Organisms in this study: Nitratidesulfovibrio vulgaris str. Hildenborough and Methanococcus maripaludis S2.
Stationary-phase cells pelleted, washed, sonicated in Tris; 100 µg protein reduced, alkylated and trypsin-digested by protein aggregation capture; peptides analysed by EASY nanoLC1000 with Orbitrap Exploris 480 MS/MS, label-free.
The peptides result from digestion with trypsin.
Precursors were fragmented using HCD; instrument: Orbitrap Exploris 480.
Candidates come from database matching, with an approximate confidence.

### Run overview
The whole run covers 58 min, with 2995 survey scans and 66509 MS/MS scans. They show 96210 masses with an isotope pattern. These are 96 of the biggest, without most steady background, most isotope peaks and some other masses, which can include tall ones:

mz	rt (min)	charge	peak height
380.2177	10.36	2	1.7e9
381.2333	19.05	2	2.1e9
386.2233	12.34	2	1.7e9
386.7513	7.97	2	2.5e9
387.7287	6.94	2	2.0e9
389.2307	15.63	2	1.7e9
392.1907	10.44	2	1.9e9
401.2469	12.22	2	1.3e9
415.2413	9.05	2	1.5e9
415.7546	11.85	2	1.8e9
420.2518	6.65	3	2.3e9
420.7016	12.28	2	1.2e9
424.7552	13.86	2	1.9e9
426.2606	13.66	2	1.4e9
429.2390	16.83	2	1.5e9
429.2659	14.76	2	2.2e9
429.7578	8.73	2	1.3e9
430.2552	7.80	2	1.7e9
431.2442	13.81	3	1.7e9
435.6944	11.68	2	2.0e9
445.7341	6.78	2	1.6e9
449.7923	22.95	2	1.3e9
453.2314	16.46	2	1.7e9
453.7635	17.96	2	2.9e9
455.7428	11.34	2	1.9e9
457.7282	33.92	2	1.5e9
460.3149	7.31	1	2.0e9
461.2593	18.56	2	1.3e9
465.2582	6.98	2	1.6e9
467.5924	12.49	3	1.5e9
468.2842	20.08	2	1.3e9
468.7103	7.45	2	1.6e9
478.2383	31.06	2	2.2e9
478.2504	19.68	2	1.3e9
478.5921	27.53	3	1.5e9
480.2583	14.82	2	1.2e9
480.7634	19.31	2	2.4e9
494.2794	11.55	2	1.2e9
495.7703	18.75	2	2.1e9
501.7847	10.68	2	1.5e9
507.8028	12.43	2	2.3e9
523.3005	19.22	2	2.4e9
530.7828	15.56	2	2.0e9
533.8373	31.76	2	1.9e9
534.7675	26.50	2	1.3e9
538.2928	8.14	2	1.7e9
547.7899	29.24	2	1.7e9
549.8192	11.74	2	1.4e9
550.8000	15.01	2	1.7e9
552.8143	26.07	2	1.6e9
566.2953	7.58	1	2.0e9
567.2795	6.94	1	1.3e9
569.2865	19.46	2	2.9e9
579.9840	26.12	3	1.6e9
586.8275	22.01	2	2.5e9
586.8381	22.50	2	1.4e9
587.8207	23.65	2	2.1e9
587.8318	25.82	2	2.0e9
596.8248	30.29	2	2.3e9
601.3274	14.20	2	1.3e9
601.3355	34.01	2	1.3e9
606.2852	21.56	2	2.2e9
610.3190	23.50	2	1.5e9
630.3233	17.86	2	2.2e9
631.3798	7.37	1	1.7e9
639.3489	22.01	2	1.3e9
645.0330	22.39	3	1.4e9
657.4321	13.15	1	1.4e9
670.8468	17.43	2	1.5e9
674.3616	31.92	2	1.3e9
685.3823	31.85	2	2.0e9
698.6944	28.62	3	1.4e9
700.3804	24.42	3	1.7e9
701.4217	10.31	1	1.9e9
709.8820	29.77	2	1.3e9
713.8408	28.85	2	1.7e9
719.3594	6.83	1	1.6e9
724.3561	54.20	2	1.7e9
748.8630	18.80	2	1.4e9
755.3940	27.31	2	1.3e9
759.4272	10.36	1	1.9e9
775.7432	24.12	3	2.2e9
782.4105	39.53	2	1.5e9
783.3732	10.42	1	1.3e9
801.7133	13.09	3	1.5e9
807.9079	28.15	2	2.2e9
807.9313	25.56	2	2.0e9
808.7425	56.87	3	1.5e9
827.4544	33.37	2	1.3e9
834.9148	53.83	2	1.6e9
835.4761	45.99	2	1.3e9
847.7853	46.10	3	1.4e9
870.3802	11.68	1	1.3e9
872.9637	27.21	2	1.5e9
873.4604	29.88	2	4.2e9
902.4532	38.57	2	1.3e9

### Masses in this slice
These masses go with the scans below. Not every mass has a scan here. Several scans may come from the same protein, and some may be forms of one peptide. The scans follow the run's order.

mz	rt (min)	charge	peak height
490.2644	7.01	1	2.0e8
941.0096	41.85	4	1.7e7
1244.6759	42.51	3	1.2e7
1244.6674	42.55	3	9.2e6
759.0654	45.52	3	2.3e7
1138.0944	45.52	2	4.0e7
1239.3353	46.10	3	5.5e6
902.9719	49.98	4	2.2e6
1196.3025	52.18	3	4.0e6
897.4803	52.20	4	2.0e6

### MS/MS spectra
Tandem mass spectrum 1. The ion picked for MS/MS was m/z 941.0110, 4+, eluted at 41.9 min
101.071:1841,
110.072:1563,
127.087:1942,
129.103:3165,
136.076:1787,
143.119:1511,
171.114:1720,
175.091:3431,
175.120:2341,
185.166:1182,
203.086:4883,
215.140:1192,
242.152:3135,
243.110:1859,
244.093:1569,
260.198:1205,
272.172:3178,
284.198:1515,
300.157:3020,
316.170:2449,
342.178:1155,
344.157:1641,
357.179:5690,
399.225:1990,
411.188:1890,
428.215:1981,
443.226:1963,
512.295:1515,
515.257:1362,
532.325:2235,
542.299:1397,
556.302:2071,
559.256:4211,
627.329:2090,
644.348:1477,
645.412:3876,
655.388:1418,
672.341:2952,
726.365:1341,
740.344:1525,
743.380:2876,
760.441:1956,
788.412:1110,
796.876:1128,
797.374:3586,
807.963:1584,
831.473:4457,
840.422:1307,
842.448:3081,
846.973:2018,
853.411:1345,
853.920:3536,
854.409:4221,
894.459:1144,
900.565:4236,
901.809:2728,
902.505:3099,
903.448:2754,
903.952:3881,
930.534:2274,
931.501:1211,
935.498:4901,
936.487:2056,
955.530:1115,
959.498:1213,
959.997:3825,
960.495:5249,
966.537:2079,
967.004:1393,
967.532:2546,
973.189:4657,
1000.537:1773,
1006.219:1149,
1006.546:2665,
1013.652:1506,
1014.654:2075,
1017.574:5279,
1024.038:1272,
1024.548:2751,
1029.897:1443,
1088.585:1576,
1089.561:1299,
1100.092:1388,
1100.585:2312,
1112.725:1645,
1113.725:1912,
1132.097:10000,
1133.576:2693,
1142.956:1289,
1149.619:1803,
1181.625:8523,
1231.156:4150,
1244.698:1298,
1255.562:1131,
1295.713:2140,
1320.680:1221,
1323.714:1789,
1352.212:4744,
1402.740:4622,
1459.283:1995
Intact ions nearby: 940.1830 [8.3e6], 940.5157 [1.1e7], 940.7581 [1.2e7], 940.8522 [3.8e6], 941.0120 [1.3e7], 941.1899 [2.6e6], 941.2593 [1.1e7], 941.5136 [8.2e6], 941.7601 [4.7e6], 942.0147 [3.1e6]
What each peak is: y1 175.12; y5 532.33; y6 645.41; y7 760.44; y8 831.47; y9 930.53; y10 1017.57; y12 1244.70; y15 2+ 807.96; y18 2+ 966.54; y19 2+ 1024.04; y20 2+ 1088.59; y21 2+ 1132.10; y22 2+ 1181.63; y23 2+ 1231.16; y25 2+ 1323.71; y26 2+ 1352.21; y26 3+ 901.81; y27 2+ 1402.74; y27 3+ 935.50; y28 2+ 1459.28; y28 3+ 973.19; y29 3+ 1006.22; y30 3+ 1029.90; b2 203.09; b3 316.17; b5 559.26; b6 672.34; b7 743.38; b8 842.45; b9 955.53; y10-NH3 1000.54; y21-CH4SO 2+ 1100.09; y22-CH4SO 2+ 1149.62; b7-NH3 726.37; a2 175.09; a6 644.35; int. AV-CO 143.12; int. AV 171.11; int. LT 215.14; int. LQ 242.15; int. GGQ 243.11; int. QD 244.09; int. IAV 284.20; int. DIA 300.16; int. GGQV 342.18; int. TGGQ 344.16; int. LQD 357.18; int. DIAV 399.23; int. QDIA 428.22; Imm-Q 101.07; y29 3+ M+1 1006.55; y19 2+ M+1 1024.55; y21-CH4SO 2+ M+1 1100.59
Top candidate: AMLQDIAVLTGGQVVSEDM(ox)GIKLENISVADLGTAKR as its M+2 isotope
Match probability: 99%

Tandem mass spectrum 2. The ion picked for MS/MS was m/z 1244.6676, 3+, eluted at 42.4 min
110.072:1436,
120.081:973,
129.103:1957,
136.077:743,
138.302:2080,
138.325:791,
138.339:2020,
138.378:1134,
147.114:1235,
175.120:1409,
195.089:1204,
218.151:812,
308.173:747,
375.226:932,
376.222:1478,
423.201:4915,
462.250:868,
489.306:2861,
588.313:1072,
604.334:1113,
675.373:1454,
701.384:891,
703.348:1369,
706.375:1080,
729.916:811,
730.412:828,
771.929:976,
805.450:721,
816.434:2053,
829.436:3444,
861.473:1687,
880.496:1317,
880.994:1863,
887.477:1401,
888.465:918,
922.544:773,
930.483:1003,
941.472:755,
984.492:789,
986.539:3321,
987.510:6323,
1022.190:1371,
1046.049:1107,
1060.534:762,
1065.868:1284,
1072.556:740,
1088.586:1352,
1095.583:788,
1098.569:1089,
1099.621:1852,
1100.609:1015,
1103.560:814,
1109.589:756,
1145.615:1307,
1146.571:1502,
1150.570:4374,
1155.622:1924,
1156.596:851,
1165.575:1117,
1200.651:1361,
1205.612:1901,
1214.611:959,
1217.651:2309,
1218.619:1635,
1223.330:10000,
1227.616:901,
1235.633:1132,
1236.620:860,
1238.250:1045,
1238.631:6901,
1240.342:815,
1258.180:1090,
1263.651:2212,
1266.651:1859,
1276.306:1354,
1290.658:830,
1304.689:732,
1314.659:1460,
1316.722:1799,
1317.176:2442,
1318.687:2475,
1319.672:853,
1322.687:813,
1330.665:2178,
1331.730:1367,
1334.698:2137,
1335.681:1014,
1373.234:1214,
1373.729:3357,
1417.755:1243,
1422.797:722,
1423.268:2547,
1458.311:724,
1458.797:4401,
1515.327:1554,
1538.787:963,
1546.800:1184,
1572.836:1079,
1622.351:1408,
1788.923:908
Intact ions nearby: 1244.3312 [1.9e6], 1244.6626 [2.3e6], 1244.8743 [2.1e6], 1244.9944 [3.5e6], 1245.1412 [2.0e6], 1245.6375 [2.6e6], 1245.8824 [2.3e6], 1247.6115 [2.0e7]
What each peak is: y1 147.11; y2 218.15; y4 376.22; y5 489.31; y6 604.33; y7 675.37; y9 861.47; y11 1088.59; y12 1217.65; y14 1458.80; y14 2+ 729.92; y17 2+ 880.50; y20 2+ 1046.05; y21 2+ 1095.58; y25 2+ 1266.65; y26 2+ 1317.18; y27 2+ 1373.73; y28 2+ 1423.27; y30 2+ 1515.33; y31 2+ 1572.84; b5 588.31; b6 703.35; b7 816.43; b8 887.48; b9 986.54; b10 1099.62; b11 1200.65; b15 2+ 771.93; b24 2+ 1258.18; b25 2+ 1322.69; b31 2+ 1622.35; y1-H2O 129.10; b9-CH4SO 922.54; precursor-CH4SO 3+ 1223.33; precursor-H2O 3+ 1238.63; y14 2+ M+1 730.41; y17 2+ M+1 880.99
Top candidate: KAM(ox)LQDIAVLTGGQ(deam)VVSEDMGIKLENISVADLGTAK
Match probability: 90%

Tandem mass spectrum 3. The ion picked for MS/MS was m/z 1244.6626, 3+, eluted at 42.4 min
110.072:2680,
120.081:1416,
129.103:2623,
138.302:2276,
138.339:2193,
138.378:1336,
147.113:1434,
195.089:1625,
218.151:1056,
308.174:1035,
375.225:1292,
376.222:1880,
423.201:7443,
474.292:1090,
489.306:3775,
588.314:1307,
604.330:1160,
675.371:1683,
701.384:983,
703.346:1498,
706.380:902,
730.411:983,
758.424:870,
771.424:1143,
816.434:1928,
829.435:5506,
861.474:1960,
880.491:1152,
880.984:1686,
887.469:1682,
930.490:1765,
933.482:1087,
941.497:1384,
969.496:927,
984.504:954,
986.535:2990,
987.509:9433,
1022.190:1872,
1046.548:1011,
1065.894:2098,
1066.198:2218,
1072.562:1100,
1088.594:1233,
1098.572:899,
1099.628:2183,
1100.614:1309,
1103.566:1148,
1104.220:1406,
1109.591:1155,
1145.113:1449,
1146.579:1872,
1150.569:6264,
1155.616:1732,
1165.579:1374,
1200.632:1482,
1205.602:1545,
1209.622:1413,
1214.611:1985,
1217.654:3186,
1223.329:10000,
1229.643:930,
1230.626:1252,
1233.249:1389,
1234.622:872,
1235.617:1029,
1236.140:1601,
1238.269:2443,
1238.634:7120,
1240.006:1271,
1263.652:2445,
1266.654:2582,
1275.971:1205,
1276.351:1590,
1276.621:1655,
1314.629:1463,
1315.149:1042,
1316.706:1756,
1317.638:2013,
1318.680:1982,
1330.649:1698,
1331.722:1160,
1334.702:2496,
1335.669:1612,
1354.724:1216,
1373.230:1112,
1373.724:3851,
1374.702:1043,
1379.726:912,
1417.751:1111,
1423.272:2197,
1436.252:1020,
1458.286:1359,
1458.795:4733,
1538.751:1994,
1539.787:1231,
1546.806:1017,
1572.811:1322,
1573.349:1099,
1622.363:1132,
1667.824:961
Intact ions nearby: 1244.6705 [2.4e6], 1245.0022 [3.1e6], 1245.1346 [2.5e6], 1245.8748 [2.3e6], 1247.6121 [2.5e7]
What each peak is: y1 147.11; y2 218.15; y4 376.22; y5 489.31; y6 604.33; y7 675.37; y9 861.47; y13 1331.72; y14 2+ 730.41; y17 2+ 880.98; y20 2+ 1046.55; y23 2+ 1209.62; y25 2+ 1266.65; y27 2+ 1373.72; y28 2+ 1423.27; y29 2+ 1458.80; y31 2+ 1572.81; b5 588.31; b6 703.35; b7 816.43; b8 887.47; b9 986.54; b10 1099.63; b15 2+ 771.42; b26 2+ 1379.73; b27 2+ 1436.25; b31 2+ 1622.36; y1-H2O 129.10; y11-NH3 1072.56; y12-H2O 1200.63; y24-NH3 2+ 1229.64; b9-NH3 969.50; precursor-CH4SO 3+ 1223.33; precursor-H2O 3+ 1238.63
Top candidate: KAM(ox)LQDIAVLTGGQVVSEDMGIKLEN(deam)ISVADLGTAK
Match probability: 30%
Not ruled out: KAM(ox)LQDIAVLTGGQ(deam)VVSEDMGIKLENISVADLGTAK (5%); another sequence or form (65%)
The fragments leave the site open.

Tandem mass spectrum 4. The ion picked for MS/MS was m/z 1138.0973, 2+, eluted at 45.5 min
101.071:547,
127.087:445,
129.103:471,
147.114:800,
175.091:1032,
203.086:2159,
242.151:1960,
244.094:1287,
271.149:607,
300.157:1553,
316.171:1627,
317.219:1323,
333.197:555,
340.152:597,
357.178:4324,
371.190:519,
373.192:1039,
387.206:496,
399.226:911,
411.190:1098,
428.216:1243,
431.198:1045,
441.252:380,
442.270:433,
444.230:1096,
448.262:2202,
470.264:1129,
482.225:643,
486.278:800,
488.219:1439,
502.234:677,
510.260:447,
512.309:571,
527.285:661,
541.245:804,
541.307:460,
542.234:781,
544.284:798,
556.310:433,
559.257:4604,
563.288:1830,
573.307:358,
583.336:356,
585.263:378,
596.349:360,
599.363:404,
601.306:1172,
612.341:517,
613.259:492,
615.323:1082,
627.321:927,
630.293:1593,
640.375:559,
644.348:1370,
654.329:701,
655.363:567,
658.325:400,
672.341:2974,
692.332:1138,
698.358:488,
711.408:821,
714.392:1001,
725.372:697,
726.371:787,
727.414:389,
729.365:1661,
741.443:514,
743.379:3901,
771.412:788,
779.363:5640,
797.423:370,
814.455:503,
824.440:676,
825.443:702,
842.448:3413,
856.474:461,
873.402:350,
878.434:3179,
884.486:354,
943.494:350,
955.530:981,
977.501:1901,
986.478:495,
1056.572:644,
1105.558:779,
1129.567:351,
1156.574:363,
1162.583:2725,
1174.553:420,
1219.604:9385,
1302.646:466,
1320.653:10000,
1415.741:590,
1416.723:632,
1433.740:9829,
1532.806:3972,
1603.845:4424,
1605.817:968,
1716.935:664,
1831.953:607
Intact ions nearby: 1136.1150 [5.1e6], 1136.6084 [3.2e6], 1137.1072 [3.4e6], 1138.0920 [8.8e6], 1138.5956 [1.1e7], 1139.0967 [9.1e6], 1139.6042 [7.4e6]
What each peak is: y1 147.11; y3 317.22; y4 448.26; y5 563.29; y6 692.33; y7 779.36; y8 878.43; y9 977.50; y10 1105.56; y11 1162.58; y12 1219.60; y13 1320.65; y14 1433.74; y15 1532.81; y16 1603.85; y17 1716.94; y18 1831.95; b2 203.09; b3 316.17; b4 444.23; b5 559.26; b6 672.34; b7 743.38; b8 842.45; b9 955.53; b10 1056.57; y1-H2O 129.10; y12-H2O 2+ 601.31; y13-H2O 1302.65; y14-NH3 1416.72; b5-H2O 541.25; b5-NH3 542.23; b6-H2O 654.33; b7-H2O 725.37; b8-H2O 824.44; a2 175.09; a6 644.35; a8 814.46; int. LQ 242.15; int. QD 244.09; int. DIA 300.16; int. LQD 357.18; int. MLQ 373.19; int. DIAV 399.23; int. QDIA 428.22; int. LQDI 470.26; int. MLQD 488.22; Imm-Q 101.07; b8-H2O M+1 825.44
Top candidate: AMLQDIAVLTGGQVVSEDMGIK
Match probability: 99%

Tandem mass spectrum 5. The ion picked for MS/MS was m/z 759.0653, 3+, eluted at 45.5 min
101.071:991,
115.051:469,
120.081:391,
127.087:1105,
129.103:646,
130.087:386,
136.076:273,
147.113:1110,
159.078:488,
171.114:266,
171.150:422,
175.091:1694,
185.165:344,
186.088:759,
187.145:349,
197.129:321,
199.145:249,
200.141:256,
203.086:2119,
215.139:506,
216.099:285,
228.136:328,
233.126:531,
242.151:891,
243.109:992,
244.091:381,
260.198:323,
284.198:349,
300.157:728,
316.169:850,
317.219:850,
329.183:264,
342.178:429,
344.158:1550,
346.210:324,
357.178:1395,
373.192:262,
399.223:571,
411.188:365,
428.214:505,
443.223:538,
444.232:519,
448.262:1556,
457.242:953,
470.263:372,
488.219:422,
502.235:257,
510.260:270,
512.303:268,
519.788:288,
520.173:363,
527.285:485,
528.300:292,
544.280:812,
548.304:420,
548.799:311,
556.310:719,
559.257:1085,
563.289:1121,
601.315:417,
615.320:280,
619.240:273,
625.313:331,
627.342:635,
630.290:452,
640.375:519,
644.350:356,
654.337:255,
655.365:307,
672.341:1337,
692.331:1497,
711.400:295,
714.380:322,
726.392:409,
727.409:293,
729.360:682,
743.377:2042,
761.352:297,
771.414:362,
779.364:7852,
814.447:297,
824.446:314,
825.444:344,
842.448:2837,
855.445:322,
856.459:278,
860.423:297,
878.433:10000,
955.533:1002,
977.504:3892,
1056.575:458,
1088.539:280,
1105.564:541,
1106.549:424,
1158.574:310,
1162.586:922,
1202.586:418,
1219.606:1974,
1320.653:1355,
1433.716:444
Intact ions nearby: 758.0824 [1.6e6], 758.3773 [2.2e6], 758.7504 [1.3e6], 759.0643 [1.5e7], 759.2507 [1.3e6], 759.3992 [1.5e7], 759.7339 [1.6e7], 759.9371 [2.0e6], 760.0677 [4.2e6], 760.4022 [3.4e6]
The same neutral mass as scan 4, at another charge and at about the same time. The peaks in common include that scan's y6, y7, y8, y9, y10, y11, y12 and y13.
What each peak is: y1 147.11; y2 260.20; y3 317.22; y4 448.26; y5 563.29; y6 692.33; y7 779.36; y8 878.43; y9 977.50; y10 1105.56; y11 1162.59; y12 1219.61; y13 1320.65; b2 203.09; b3 316.17; b4 444.23; b5 559.26; b6 672.34; b7 743.38; b8 842.45; b9 955.53; b10 1056.58; y1-H2O 129.10; y1-NH3 130.09; y7-H2O 761.35; y8-H2O 860.42; y10-NH3 1088.54; y10-H2O 2+ 544.28; y12-NH3 1202.59; b6-H2O 654.34; b8-H2O 824.45; a2 175.09; a6 644.35; int. GG 115.05; int. TG 159.08; int. AV 171.11; int. VV-CO 171.15; int. GQ 186.09; int. LT-CO 187.15; int. LT-H2O 197.13; int. VV 199.15; int. QV-CO 200.14; int. LT 215.14; int. TGG 216.10; int. QV 228.14; int. LQ 242.15; int. GGQ 243.11; int. IAV 284.20; int. DIA 300.16; int. LTGG 329.18; int. GGQV 342.18; int. TGGQ 344.16; int. LQD 357.18; int. MLQ 373.19; int. DIAV 399.22; int. QDIA 428.21; int. LQDI 470.26; int. MLQD 488.22; Imm-Q 101.07
Top candidate: AMLQDIAVLTGGQVVSEDMGIK
Match probability: 99%

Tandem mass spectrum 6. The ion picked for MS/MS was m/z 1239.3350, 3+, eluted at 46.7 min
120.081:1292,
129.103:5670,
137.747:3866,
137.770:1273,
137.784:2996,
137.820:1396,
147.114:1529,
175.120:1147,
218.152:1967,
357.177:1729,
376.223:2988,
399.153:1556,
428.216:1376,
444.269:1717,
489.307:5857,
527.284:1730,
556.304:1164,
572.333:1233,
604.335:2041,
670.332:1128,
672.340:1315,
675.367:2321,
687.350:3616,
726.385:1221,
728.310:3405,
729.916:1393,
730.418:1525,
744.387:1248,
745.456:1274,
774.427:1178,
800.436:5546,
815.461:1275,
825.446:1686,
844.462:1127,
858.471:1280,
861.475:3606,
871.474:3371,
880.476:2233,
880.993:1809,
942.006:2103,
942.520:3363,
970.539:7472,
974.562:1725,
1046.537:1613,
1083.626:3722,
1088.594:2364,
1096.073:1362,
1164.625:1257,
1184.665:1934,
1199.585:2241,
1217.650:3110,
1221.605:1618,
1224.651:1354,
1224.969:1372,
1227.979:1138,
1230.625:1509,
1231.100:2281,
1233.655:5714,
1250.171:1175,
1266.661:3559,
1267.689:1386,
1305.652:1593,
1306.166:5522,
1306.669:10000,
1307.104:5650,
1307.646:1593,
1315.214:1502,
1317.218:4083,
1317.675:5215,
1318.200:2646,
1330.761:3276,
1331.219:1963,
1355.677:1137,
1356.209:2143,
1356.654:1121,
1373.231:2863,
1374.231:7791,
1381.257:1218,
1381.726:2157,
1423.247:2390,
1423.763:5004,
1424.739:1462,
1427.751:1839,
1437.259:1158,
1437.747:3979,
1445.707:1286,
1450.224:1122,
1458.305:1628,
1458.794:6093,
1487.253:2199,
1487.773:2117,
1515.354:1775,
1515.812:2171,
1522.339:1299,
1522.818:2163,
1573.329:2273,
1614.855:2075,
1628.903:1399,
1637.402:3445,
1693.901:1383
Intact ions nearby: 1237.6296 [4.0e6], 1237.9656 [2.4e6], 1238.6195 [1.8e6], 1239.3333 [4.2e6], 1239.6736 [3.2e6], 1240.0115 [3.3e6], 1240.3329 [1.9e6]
Relative to scan 2, the neutral mass is about 16.00 Da lighter. Recurring here: that scan's y9, y11, y12, y14, y14 2+, y17 2+, y25 2+ and y28 2+. Shifted by that mass: that scan's b6 to 687.35, b7 to 800.44, b8 to 871.47, b9 to 970.54, b10 to 1083.63.
What each peak is: y1 147.11; y2 218.15; y4 376.22; y5 489.31; y6 604.34; y7 675.37; y8 774.43; y9 861.48; y10 974.56; y11 1088.59; y12 1217.65; y14 1458.79; y14 2+ 729.92; y16 1628.90; y17 2+ 880.48; y25 2+ 1266.66; y28 2+ 1423.25; b4 444.27; b5 572.33; b6 687.35; b7 800.44; b8 871.47; b9 970.54; b10 1083.63; b11 1184.67; b14 1427.75; b24 2+ 1250.17; y1-H2O 129.10; y29-NH3 2+ 1450.22; b6-NH3 670.33; b12-NH3 1224.65; b25-NH3 2+ 1306.17; precursor-NH3 3+ 1233.66; int. LQD 357.18; int. QDIA 428.22; y14 2+ M+1 730.42; b25-NH3 2+ M+1 1306.67
Top candidate: KAMLQDIAVLTGGQ(deam)VVSEDMGIKLENISVADLGTAK
Match probability: 75%
Not ruled out: KAMLQDIAVLTGGQVVSEDMGIKLENISVADLGTAK as its M+1 isotope (5%); another sequence or form (20%)
Deamidation and a 13C precursor both add about 1 Da.

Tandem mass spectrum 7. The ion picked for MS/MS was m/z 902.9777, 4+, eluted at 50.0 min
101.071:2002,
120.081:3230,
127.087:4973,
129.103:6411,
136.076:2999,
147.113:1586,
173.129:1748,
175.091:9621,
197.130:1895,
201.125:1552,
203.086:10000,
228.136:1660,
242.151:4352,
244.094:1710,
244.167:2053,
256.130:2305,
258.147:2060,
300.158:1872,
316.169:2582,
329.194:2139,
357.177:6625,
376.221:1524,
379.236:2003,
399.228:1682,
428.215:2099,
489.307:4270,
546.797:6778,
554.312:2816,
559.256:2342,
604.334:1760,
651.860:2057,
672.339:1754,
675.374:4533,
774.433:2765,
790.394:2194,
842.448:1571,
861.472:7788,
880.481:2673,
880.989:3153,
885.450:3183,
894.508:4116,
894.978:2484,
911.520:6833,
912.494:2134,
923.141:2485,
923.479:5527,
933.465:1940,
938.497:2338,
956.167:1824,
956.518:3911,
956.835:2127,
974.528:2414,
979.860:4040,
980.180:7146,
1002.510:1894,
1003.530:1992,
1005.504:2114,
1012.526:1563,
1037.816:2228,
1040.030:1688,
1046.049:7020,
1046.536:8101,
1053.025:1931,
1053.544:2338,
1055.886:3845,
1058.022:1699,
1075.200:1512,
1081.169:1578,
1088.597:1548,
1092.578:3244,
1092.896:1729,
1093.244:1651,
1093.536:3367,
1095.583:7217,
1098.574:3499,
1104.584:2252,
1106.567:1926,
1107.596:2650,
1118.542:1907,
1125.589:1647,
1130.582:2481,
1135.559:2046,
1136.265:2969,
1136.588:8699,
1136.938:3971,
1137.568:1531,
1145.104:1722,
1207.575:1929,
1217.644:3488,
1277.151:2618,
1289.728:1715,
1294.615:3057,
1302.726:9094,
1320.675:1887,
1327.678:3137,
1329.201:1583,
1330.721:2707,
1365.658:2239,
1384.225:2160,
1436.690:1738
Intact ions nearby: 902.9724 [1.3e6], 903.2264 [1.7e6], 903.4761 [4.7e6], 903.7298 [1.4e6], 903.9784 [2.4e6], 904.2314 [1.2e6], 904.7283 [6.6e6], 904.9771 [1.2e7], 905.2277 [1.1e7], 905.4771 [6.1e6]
What each peak is: -
Top candidate: none found

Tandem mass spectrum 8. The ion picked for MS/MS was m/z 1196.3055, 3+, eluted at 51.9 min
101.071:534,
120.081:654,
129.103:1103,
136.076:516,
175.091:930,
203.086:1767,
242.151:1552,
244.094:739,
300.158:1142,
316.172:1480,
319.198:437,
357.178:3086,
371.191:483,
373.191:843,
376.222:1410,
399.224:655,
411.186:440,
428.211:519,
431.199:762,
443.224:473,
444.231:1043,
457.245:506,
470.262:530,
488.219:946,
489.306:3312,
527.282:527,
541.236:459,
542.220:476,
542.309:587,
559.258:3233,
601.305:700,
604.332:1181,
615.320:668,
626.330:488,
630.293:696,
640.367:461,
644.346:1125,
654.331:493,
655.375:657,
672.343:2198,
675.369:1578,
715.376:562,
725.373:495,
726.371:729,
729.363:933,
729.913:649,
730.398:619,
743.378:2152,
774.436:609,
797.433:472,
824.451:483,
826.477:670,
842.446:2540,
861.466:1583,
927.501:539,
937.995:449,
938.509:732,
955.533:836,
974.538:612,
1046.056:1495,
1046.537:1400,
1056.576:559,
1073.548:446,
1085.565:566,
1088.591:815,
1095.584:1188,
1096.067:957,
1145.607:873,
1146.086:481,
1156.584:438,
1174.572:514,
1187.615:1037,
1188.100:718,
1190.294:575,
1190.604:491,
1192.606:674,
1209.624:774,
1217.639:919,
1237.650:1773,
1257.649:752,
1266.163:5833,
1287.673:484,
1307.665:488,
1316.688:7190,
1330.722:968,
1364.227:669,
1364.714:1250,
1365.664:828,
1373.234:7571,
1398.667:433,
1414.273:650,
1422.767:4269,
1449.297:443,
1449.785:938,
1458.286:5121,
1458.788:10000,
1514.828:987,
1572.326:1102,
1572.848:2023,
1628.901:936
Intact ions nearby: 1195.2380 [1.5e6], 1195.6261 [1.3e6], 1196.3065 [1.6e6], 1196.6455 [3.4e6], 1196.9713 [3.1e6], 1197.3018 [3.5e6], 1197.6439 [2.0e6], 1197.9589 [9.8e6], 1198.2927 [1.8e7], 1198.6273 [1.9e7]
Against scan 4, this peptide measures about 1311.71 Da heavier. The peaks in common include scan 4's b3, b4, b5, b6, b7, b8, b9 and b10. Shifted by that mass: that scan's y3 to 1628.90 (y16 here).
What each peak is: y3 319.20; y4 376.22; y5 489.31; y6 604.33; y7 675.37; y8 774.44; y9 861.47; y10 974.54; y11 1088.59; y12 1217.64; y13 1330.72; y14 1458.79; y14 2+ 729.91; y16 1628.90; y18 2+ 938.00; y20 2+ 1046.06; y21 2+ 1095.58; y24 2+ 1237.65; y25 2+ 1266.16; y26 2+ 1316.69; y27 2+ 1373.23; y28 2+ 1422.77; y29 2+ 1458.29; y30 2+ 1514.83; y31 2+ 1572.33; b2 203.09; b3 316.17; b4 444.23; b5 559.26; b6 672.34; b7 743.38; b8 842.45; b9 955.53; b10 1056.58; y1-H2O 129.10; y25-NH3 2+ 1257.65; y26-H2O 2+ 1307.67; y27-H2O 2+ 1364.23; y27-NH3 2+ 1364.71; y29-NH3 2+ 1449.79; b5-H2O 541.24; b5-NH3 542.22; b6-H2O 654.33; b7-H2O 725.37; b9-NH3 938.51; a2 175.09; a6 644.35; precursor-H2O 3+ 1190.29; precursor-NH3 3+ 1190.60; int. LQ 242.15; int. QD 244.09; int. DIA 300.16; int. LQD 357.18; int. MLQ 373.19; int. DIAV 399.22; int. LQDI 470.26; int. MLQD 488.22; Imm-Q 101.07
Top candidate: AMLQDIAVLTGGQVVSEDMGIKLENISVADLGTAK
Match probability: 99%

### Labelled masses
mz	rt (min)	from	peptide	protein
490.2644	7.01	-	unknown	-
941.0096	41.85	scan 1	AMLQDIAVLTGGQVVSEDM(ox)GIKLENISVADLGTAKR as its M+2 isotope	groEL
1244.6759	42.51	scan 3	KAM(ox)LQDIAVLTGGQVVSEDMGIKLEN(deam)ISVADLGTAK (only a guess)	groEL, if the peptide is right
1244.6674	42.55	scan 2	KAM(ox)LQDIAVLTGGQ(deam)VVSEDMGIKLENISVADLGTAK	groEL
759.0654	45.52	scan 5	AMLQDIAVLTGGQVVSEDMGIK	groEL
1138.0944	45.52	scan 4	AMLQDIAVLTGGQVVSEDMGIK	groEL
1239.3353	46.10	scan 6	KAMLQDIAVLTGGQ(deam)VVSEDMGIKLENISVADLGTAK (uncertain)	groEL, if the peptide is right
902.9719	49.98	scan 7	unknown	-
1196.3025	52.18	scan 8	AMLQDIAVLTGGQVVSEDMGIKLENISVADLGTAK	groEL
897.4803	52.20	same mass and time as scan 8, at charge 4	AMLQDIAVLTGGQVVSEDMGIKLENISVADLGTAK	groEL

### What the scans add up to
- Scans 1, 2, 4, 5 and 8: 4 peptides of Chaperonin GroEL (groEL, Q72AL6, Nitratidesulfovibrio vulgaris). These scans cover residues 286-322 of its 547 residues. Scans 3 and 6 may belong here too.